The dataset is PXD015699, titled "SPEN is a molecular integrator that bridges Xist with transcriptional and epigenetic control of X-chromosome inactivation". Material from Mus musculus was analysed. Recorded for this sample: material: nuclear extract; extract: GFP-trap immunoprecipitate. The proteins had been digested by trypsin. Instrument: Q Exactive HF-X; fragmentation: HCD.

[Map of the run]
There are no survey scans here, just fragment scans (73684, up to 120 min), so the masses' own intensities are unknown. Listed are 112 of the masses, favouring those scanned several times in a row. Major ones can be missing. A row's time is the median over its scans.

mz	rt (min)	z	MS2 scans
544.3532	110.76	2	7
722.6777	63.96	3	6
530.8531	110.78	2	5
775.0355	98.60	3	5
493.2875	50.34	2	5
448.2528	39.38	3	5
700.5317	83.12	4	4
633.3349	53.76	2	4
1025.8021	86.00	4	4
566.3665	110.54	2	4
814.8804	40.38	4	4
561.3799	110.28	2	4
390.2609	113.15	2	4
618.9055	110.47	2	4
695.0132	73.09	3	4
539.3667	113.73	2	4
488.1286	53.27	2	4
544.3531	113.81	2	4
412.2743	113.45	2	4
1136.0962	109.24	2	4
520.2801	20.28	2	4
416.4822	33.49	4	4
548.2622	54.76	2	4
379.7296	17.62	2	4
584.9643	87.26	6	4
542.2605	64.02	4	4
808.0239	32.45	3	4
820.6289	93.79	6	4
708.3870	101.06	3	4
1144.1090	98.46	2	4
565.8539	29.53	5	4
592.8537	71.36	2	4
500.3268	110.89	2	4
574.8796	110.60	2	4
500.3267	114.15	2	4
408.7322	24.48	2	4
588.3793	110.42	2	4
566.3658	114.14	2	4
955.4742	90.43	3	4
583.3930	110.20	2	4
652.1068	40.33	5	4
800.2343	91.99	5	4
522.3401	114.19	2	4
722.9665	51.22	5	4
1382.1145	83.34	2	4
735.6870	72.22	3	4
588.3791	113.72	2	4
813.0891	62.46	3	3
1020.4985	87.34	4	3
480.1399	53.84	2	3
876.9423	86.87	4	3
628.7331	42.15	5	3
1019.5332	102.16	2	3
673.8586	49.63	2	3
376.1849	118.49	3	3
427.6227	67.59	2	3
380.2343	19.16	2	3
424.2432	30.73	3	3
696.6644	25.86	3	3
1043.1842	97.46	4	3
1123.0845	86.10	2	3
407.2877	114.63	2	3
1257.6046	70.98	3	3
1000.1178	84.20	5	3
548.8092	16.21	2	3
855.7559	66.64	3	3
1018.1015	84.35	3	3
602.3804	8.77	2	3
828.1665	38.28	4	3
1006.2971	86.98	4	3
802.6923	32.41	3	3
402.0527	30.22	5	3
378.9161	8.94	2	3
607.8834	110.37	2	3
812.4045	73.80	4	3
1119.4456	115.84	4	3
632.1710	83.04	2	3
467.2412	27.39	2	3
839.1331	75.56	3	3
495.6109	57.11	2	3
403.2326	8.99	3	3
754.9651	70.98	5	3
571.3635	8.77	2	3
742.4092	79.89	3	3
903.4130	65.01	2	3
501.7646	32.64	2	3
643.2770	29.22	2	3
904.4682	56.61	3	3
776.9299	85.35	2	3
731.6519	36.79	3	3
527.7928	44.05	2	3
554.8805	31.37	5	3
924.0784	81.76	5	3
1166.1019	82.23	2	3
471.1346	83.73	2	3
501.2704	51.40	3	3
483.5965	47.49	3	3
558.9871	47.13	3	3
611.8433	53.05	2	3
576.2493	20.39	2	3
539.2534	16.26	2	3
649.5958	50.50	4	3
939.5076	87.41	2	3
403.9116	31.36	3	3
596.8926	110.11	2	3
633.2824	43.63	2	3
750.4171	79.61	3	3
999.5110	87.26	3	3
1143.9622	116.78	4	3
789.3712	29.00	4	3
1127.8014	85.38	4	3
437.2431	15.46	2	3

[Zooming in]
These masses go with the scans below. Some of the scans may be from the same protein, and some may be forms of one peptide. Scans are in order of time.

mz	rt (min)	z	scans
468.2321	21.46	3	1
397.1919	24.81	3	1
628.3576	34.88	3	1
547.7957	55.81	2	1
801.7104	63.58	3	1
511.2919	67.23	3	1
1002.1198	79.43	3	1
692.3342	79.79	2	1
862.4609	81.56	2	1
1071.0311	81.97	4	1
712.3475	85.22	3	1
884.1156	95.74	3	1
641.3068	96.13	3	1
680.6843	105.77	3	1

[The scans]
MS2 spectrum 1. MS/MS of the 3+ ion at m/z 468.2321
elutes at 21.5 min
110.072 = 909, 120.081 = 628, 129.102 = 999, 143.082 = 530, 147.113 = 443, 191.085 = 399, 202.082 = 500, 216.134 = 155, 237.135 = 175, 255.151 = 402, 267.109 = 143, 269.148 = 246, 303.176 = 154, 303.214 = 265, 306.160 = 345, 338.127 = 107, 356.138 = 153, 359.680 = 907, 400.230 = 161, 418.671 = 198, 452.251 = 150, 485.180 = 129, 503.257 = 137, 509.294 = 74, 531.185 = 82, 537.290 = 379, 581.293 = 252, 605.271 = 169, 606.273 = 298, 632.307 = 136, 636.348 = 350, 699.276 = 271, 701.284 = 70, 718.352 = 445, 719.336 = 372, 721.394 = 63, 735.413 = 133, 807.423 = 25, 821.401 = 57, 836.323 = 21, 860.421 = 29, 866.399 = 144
Assignment: GRSVHFSEAEQR (very high, 99%)
Protein: DNA replication licensing factor MCM7 (Mcm7, Q61881)
Assigned peaks: {"imm H": 110.072, "imm F": 120.081, "b5(2+)": 269.148, "y2": 303.176, "b4": 400.230, "y4": 503.257, "a5": 509.294, "b5": 537.290, "b11-NH3(2+)": 606.273, "y5": 632.307, "y6": 719.336, "y7": 866.399}

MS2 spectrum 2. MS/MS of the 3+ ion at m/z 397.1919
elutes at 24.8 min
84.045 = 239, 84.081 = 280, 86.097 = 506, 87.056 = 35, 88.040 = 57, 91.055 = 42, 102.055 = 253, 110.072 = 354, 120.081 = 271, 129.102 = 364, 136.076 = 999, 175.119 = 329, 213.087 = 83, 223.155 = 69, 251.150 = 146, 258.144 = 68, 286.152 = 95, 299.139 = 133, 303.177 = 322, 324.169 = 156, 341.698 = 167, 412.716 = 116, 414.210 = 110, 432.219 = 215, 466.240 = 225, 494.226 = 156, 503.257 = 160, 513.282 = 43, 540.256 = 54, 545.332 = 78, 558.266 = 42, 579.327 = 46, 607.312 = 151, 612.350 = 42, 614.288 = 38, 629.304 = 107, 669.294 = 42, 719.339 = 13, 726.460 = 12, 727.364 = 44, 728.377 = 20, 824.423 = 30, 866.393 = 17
Compared with scan 1, the neutral mass is about 213.12 Da lighter. Shared peaks include scan 1's y2, y4, y6 and y7. Shifted by that mass: that scan's b5 to 324.169 (b3 here).
Assignment: SVHFSEAEQR (very high, 99%)
Protein: DNA replication licensing factor MCM7 (Mcm7, Q61881)
Assigned peaks: {"imm E-H2O": 84.045, "imm E": 102.055, "imm H": 110.072, "imm F": 120.081, "y1": 175.119, "y2-NH3": 286.152, "y2": 303.177, "b3": 324.169, "y3-H2O": 414.210, "y3": 432.219, "y4": 503.257, "b5-H2O": 540.256, "b5": 558.266, "y5-H2O": 614.288, "b6-H2O": 669.294, "y6": 719.339, "y7": 866.393}

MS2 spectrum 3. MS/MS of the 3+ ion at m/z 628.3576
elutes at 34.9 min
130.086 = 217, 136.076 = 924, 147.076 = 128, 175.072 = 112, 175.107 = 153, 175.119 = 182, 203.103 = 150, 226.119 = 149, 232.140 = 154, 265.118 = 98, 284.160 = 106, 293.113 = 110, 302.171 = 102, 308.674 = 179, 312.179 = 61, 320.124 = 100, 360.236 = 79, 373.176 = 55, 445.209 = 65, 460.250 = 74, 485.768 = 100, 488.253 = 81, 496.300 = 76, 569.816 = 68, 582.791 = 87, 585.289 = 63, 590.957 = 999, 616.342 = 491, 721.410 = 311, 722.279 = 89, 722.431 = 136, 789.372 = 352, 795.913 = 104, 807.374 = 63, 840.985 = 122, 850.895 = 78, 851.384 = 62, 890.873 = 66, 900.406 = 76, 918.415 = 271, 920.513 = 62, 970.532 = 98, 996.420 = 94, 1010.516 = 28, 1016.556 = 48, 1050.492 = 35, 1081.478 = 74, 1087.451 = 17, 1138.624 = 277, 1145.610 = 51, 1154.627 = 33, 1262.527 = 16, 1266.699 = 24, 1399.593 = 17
Assignment: TTSTLLKPAPSGLPSERK (high, 90%)
Protein: Integrator complex subunit 1 (Ints1, Q6P4S8)
Assigned peaks: {"y1-NH3": 130.086, "a2": 175.107, "b2": 203.103, "STL-H2O internal": 284.160, "STL internal": 302.171, "y5(2+)": 308.674, "b4-H2O": 373.176, "y9(2+)": 485.768, "y11(2+)": 569.816, "y5": 616.342, "y16(2+)": 840.985, "y9": 970.532, "y11": 1138.624, "b12": 1154.627, "y12": 1266.699}
Probable second peptide in the scan: SSEPVREDSSGMHHENQTYPPYSPQAQPQAIHR/6 at m/z 627.63, with b2 175.072, y1 175.119, y2 312.179, y4 496.300, y6 721.410, b8 900.406, y10 1145.610, b12 1262.527, b13 1399.593

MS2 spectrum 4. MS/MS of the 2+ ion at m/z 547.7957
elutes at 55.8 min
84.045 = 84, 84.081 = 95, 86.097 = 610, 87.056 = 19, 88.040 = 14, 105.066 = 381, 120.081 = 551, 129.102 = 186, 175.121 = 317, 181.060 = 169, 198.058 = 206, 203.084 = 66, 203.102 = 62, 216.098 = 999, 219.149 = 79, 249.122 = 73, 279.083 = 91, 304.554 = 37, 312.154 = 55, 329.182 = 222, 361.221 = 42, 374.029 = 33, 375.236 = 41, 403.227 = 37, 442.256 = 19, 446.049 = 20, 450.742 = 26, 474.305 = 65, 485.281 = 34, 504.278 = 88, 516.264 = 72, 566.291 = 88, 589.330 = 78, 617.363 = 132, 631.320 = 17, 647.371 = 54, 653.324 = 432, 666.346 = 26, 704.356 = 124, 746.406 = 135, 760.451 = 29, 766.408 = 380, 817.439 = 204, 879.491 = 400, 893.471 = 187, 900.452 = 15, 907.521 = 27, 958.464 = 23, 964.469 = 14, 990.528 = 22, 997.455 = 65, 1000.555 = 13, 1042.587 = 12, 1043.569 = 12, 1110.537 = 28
Assignment: SQLLSYIDR (very high, 99%)
Protein: DNA replication licensing factor MCM7 (Mcm7, Q61881)
Assigned peaks: {"imm Q-NH3": 84.045, "imm L/I": 86.097, "imm D": 88.040, "y1": 175.121, "b2": 216.098, "b3-NH3": 312.154, "b3": 329.182, "y3": 403.227, "y8(2+)": 504.278, "y4": 566.291, "y5": 653.324, "y6": 766.408, "y7": 879.491, "y8-NH3": 990.528}
Probable second peptide in the scan: MM[Oxidation]LDDIVSR/2 at m/z 548.26, with b2 279.083, y3 361.221, y4 474.305, y5 589.330, y6 704.356, y7 817.439, y8 964.469

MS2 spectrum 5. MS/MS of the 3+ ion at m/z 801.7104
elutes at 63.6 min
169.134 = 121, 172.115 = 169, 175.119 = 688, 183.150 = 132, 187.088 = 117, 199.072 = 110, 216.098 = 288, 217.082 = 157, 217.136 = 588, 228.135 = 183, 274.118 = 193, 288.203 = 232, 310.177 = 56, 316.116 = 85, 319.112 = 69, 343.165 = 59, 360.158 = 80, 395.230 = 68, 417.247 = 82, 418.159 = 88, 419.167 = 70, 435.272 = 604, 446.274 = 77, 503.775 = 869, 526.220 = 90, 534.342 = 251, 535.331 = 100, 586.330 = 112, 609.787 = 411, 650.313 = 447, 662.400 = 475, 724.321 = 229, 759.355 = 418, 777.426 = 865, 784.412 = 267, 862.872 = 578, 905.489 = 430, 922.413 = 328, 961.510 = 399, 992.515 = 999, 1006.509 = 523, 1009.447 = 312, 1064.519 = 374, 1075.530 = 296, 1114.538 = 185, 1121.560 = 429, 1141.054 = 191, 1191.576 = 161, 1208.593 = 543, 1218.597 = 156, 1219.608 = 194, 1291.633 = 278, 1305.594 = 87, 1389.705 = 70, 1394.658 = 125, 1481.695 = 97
Assignment: SKEGEEVYSWSESQDQVFLR (very high, 99%)
Protein: Integrator complex subunit 1 (Ints1, Q6P4S8)
Assigned peaks: {"y1": 175.119, "SE-H2O internal": 199.072, "SQ internal": 216.098, "SE internal": 217.082, "QV internal": 228.135, "SW internal": 274.118, "y2": 288.203, "EGE internal": 316.116, "DQV internal": 343.165, "y3": 435.272, "y4": 534.342, "y5": 662.400, "b7": 759.355, "y6": 777.426, "y7": 905.489, "b8": 922.413, "y8": 992.515, "b9": 1009.447, "y9": 1121.560, "y10-NH3": 1191.576, "y10": 1208.593, "y11": 1394.658, "y12": 1481.695}

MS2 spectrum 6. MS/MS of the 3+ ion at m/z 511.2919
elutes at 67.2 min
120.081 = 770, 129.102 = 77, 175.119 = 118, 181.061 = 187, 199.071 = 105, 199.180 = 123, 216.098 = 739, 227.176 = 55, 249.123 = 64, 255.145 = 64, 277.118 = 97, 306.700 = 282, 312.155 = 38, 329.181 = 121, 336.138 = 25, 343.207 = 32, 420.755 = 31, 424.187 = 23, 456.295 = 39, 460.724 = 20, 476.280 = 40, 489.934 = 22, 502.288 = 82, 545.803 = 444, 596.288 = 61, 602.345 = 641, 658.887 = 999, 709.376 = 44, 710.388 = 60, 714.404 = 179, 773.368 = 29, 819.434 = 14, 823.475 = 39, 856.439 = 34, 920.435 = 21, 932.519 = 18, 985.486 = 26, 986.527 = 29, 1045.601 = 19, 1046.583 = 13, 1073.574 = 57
Compared with scan 4, the neutral mass is about 437.28 Da heavier. Shared peaks include that scan's b2, b3 and y1.
Assignment: SQLLSYIDRLAPR (very high, 99%)
Protein: DNA replication licensing factor MCM7 (Mcm7, Q61881)
Assigned peaks: {"y1": 175.119, "b2-NH3": 199.071, "LL-CO internal": 199.180, "b2": 216.098, "LL internal": 227.176, "y2-NH3": 255.145, "y5(2+)": 306.700, "b3-NH3": 312.155, "b3": 329.181, "y3": 343.207, "y7(2+)": 420.755, "y4": 456.295, "y8(2+)": 502.288, "y9(2+)": 545.803, "y10(2+)": 602.345, "y11(2+)": 658.887, "y6-NH3": 710.388, "y12-NH3(2+)": 714.404, "y7-NH3": 823.475, "y9-NH3": 1073.574}

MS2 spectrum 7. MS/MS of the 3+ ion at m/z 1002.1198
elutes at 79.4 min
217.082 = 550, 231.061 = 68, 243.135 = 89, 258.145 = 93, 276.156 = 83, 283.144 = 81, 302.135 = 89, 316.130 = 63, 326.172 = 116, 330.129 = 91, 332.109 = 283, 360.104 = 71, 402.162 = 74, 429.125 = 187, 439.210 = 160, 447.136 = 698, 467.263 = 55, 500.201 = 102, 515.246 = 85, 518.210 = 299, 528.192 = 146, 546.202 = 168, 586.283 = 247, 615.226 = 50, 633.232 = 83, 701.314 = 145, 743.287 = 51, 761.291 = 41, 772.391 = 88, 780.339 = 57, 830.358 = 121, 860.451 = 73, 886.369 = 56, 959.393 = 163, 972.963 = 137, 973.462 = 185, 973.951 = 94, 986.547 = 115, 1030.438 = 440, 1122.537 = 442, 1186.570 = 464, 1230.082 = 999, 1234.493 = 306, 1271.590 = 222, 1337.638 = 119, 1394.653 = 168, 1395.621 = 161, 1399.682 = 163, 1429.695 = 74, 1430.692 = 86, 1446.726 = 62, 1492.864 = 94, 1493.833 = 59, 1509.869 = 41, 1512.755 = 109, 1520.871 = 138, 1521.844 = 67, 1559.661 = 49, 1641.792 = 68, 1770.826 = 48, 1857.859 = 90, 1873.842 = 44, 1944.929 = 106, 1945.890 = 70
Assignment: no reliable match

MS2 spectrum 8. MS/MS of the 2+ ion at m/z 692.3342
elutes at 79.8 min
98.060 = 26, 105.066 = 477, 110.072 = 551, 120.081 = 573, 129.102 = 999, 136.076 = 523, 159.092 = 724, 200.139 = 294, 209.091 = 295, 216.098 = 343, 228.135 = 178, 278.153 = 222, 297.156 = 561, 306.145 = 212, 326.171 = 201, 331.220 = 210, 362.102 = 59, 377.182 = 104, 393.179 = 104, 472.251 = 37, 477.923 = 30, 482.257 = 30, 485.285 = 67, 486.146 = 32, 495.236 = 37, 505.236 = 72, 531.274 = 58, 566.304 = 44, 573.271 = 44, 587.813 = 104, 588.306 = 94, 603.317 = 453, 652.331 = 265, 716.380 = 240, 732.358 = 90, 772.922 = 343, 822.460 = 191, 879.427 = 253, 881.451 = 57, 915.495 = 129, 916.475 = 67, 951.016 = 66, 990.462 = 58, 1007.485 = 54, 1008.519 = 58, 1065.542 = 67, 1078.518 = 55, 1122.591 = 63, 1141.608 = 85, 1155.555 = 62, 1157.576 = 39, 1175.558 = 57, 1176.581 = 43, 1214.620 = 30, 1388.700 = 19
Assignment: [Gln->pyro-Glu]-QPPAQFEPLDMK (very high, 99%)
Protein: DNA replication licensing factor MCM7 (Mcm7, Q61881)
Assigned peaks: {"imm F": 120.081, "y1-H2O": 129.102, "b2": 209.091, "y2": 278.153, "PAQ internal": 297.156, "b3": 306.145, "PLD internal": 326.171, "b4": 377.182, "y3": 393.179, "y8-H2O(2+)": 495.236, "b5": 505.236, "y5": 603.317, "y6": 732.358, "y7": 879.427, "y8-NH3": 990.462, "y8": 1007.485, "y9": 1078.518, "y10-H2O": 1157.576, "y10": 1175.558}

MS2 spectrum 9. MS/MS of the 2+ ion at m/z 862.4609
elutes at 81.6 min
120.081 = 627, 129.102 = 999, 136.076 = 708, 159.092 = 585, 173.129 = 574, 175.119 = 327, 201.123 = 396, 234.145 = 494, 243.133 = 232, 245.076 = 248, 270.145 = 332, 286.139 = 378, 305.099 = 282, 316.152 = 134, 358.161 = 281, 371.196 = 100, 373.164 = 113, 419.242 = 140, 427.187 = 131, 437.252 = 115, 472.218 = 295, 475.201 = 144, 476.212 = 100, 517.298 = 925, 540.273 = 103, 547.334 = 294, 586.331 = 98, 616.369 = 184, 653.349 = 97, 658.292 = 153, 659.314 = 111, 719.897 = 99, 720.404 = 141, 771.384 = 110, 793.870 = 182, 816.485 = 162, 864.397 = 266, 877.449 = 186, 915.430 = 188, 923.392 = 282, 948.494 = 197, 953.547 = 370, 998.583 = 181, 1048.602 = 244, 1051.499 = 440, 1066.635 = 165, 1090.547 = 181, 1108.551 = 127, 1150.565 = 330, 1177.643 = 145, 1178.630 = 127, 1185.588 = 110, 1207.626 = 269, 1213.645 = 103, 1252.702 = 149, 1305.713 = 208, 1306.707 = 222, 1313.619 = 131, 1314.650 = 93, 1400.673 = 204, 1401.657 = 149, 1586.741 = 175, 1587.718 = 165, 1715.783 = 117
Assignment: DAVWWLHTVVPSVSK (very high, 99%)
Protein: Integrator complex subunit 1 (Ints1, Q6P4S8)
Assigned peaks: {"y1-H2O": 129.102, "imm W": 159.092, "y2": 234.145, "b3": 286.139, "HTVV internal": 437.252, "b4": 472.218, "y5": 517.298, "y6": 616.369, "b5": 658.292, "y12(2+)": 719.897, "y12(2+) M+1": 720.404, "b6": 771.384, "y8": 816.485, "y9": 953.547, "y10-H2O": 1048.602, "y10": 1066.635, "b9-H2O": 1090.547, "b9": 1108.551, "b10": 1207.626, "y11": 1252.702}
Probable second peptide in the scan: VTSLDELLEGESYVCASNEPFRK/3 at m/z 862.75, with b2 201.123, y4 547.334, y7 877.449, y8 948.494, y9 1051.499, y10 1150.565, y12 1400.673

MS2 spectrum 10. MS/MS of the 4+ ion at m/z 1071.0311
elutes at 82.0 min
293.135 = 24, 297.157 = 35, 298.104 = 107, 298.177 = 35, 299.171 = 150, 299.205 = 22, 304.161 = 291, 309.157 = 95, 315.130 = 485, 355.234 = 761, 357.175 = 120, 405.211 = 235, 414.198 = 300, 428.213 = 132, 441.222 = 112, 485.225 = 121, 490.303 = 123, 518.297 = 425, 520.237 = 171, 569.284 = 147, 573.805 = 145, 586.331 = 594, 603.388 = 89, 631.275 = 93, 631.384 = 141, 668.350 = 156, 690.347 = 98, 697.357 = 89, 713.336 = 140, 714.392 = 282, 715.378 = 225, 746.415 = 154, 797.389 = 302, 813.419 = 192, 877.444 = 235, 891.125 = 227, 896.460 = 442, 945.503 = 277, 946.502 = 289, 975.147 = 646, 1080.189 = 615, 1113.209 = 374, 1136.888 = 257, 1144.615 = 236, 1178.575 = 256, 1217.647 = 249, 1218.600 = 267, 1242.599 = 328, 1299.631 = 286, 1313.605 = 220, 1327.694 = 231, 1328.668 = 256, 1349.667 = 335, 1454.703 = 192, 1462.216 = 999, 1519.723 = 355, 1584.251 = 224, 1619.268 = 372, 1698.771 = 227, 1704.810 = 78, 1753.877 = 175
Assignment: LLQYLDQAVAQDPQTLEQNIMDKNYMAHLVEVQHER (very high, 99%)
Protein: Integrator complex subunit 1 (Ints1, Q6P4S8)
Assigned peaks: {"QAV internal": 299.171, "y2": 304.161, "DQA internal": 315.130, "b3": 355.234, "LDQ internal": 357.175, "LQY internal": 405.211, "DQAV internal": 414.198, "LDQA internal": 428.213, "y3": 441.222, "a4": 490.303, "b4": 518.297, "y4": 569.284, "y9(2+)": 573.805, "a5": 603.388, "b5": 631.384, "y5": 668.350, "PQTLEQ internal": 697.357, "b6": 746.415, "y6": 797.389, "y14(2+)": 877.444, "y7": 896.460, "b8": 945.503, "b8 M+1": 946.502, "y24(3+)": 975.147, "y10": 1217.647, "y20(2+)": 1242.599, "b23(2+)": 1328.668, "y22(2+)": 1349.667, "y24(2+)": 1462.216, "y25(2+)": 1519.723, "y27(2+)": 1619.268, "y14": 1753.877}

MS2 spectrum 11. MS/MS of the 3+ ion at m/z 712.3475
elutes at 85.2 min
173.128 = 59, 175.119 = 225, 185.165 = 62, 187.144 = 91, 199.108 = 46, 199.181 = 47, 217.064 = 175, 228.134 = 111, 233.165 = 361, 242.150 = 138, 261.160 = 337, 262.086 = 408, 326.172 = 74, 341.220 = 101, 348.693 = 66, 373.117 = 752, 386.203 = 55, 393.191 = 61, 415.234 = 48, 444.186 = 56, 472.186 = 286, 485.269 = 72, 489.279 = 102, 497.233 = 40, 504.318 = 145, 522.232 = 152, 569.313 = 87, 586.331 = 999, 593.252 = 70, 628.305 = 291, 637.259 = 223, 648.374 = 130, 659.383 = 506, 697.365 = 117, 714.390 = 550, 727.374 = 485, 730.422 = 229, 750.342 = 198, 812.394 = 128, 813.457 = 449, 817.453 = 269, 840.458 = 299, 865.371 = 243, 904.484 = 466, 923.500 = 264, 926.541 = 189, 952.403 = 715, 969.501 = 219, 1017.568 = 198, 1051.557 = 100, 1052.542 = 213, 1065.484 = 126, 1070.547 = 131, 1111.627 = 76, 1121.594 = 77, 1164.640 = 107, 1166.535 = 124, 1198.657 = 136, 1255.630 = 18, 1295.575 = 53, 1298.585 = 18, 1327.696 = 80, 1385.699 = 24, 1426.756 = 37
Assignment: GRAVEDVLETLSDIDEMSR (very high, 99%)
Protein: Integrator complex subunit 1 (Ints1, Q6P4S8)
Assigned peaks: {"y1": 175.119, "y3": 393.191, "y4": 522.232, "b6": 628.305, "y5": 637.259, "b7": 727.374, "y6": 750.342, "b8": 840.458, "y7": 865.371, "y8": 952.403, "b9": 969.501, "b10-H2O": 1052.542, "y9": 1065.484, "b10": 1070.547, "y10": 1166.535, "y11": 1295.575, "b13": 1385.699}

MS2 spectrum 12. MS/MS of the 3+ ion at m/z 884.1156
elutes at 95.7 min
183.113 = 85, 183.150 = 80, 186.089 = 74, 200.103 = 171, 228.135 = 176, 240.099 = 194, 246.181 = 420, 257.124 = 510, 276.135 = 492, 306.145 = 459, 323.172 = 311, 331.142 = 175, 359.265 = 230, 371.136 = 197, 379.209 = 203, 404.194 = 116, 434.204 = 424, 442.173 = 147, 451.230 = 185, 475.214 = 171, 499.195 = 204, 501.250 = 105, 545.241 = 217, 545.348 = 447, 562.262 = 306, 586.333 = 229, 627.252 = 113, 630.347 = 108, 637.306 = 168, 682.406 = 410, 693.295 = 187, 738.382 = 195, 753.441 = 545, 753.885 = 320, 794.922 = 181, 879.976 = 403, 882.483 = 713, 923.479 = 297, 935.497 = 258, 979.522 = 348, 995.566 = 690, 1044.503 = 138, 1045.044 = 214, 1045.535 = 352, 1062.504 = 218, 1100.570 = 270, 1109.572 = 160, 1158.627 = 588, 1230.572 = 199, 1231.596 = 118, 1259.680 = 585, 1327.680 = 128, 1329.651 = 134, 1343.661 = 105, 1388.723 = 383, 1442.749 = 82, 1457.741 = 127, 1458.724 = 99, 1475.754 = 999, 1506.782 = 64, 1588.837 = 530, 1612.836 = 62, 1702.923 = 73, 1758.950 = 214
Assignment: TGFQQMAQGLLSETYLEAHWIVK (very high, 99%)
Protein: DNA replication licensing factor MCM7 (Mcm7, Q61881)
Assigned peaks: {"QG internal": 186.089, "AQ internal": 200.103, "y2": 246.181, "QQ internal": 257.124, "FQ internal": 276.135, "b3": 306.145, "QMA internal": 331.142, "y3": 359.265, "FQQ internal": 404.194, "b4": 434.204, "LEAH internal": 451.230, "b5-NH3": 545.241, "y4": 545.348, "b5": 562.262, "y10(2+)": 630.347, "y5": 682.406, "y12(2+)": 738.382, "y6": 753.441, "y13(2+)": 794.922, "y15(2+)": 879.976, "y7": 882.483, "y16-NH3(2+)": 935.497, "y17(2+)": 979.522, "y8": 995.566, "b10-H2O": 1044.503, "y18(2+)": 1045.044, "b10": 1062.504, "y19-NH3(2+)": 1100.570, "y9": 1158.627, "y10": 1259.680, "y11": 1388.723, "y12-H2O": 1457.741, "y12-NH3": 1458.724, "y12": 1475.754, "y13": 1588.837, "y15": 1758.950}

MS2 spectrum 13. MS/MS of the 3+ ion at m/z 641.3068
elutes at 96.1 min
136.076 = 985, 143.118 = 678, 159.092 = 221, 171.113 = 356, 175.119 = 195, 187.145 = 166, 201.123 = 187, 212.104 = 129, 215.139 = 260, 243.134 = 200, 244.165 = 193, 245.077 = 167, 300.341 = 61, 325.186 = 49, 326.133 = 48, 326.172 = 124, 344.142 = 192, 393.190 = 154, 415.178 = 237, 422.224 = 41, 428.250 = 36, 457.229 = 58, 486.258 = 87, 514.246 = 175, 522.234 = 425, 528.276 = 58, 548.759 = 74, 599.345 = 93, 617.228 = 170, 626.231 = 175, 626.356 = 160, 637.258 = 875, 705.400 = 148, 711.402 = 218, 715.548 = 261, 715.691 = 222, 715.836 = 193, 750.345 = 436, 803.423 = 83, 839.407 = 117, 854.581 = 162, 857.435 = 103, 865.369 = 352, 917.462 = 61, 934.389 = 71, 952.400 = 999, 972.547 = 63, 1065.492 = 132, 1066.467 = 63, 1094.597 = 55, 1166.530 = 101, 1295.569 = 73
Relative to scan 11, the neutral mass is about 213.12 Da lighter. Shared peaks include scan 11's y4, y5, y6, y7, y8, y9, y10 and y11. Shifted by that mass: scan 11's b6 to 415.178 (b4 here), b7 to 514.246 (b5 here), b10 to 857.435 (b8 here).
Assignment: AVEDVLETLSDIDEMSR (very high, 99%)
Protein: Integrator complex subunit 1 (Ints1, Q6P4S8)
Assigned peaks: {"a2": 143.118, "b2": 171.113, "y1": 175.119, "TL-CO internal": 187.145, "LS internal": 201.123, "TL internal": 215.139, "LE internal": 243.134, "ED internal": 245.077, "VED-H2O internal": 326.133, "VED internal": 344.142, "y3": 393.190, "b4": 415.178, "EDVL internal": 457.229, "a5": 486.258, "b5": 514.246, "y4": 522.234, "y5": 637.258, "y6": 750.345, "b8-H2O": 839.407, "b8": 857.435, "y7": 865.369, "y8-H2O": 934.389, "y8": 952.400, "y9": 1065.492, "y10": 1166.530, "y11": 1295.569}

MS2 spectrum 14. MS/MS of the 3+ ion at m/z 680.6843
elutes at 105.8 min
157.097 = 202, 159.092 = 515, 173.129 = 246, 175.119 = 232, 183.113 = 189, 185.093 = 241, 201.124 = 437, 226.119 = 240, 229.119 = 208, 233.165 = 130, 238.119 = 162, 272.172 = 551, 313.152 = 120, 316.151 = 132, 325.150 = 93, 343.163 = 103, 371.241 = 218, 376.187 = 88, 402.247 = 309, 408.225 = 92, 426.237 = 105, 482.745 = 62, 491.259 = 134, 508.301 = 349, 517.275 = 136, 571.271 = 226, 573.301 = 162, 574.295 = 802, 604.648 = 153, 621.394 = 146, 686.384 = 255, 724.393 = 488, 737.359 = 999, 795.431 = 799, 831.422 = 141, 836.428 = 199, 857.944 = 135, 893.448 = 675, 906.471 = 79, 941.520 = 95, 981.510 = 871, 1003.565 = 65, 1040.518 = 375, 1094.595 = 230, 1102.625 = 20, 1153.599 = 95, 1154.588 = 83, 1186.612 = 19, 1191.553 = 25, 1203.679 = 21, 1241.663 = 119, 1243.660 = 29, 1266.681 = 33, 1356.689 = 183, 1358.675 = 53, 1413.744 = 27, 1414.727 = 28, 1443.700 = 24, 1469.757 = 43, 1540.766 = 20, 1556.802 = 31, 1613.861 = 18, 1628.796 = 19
Assignment: LDPSASLDFLWACIHVPR (very high, 99%)
Protein: Integrator complex subunit 1 (Ints1, Q6P4S8)
Assigned peaks: {"PS-CO internal": 157.097, "imm W": 159.092, "y1": 175.119, "PS internal": 185.093, "a2": 201.124, "b2": 229.119, "y2": 272.172, "SLD internal": 316.151, "PSAS internal": 343.163, "y3": 371.241, "LDF internal": 376.187, "y8-NH3(2+)": 482.745, "y8(2+)": 491.259, "y4": 508.301, "b6": 571.271, "y16(3+)": 604.648, "y6": 724.393, "y7": 795.431, "y15(2+)": 857.944, "y16(2+)": 906.471, "y8": 981.510, "y9": 1094.595, "y10": 1241.663, "y11": 1356.689, "y13": 1556.802}

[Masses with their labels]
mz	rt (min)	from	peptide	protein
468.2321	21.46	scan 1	GRSVHFSEAEQR	Mcm7
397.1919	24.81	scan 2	SVHFSEAEQR	Mcm7
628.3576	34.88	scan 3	TTSTLLKPAPSGLPSERK	Ints1
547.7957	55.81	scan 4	SQLLSYIDR	Mcm7
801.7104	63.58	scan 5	SKEGEEVYSWSESQDQVFLR	Ints1
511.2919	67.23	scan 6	SQLLSYIDRLAPR	Mcm7
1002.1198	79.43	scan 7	unknown	-
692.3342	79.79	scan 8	[Gln->pyro-Glu]-QPPAQFEPLDMK	Mcm7
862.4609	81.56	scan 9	DAVWWLHTVVPSVSK	Ints1
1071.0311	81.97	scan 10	LLQYLDQAVAQDPQTLEQNIMDKNYMAHLVEVQHER	Ints1
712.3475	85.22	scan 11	GRAVEDVLETLSDIDEMSR	Ints1
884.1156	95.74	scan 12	TGFQQMAQGLLSETYLEAHWIVK	Mcm7
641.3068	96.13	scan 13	AVEDVLETLSDIDEMSR	Ints1
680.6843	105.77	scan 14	LDPSASLDFLWACIHVPR	Ints1

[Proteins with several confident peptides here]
- Scans 1, 2, 4, 6, 8 and 12: 6 peptides of DNA replication licensing factor MCM7 (Mcm7, Q61881). These scans cover residues 283-305, 388-400, 546-557 and 672-683 of its 719 residues.
- Scans 3, 5, 9, 10, 11, 13 and 14: 7 peptides of Integrator complex subunit 1 (Ints1, Q6P4S8). These scans cover residues 41-58, 590-604, 1136-1155, 1263-1298, 1694-1711 and 2062-2080 of its 2195 residues.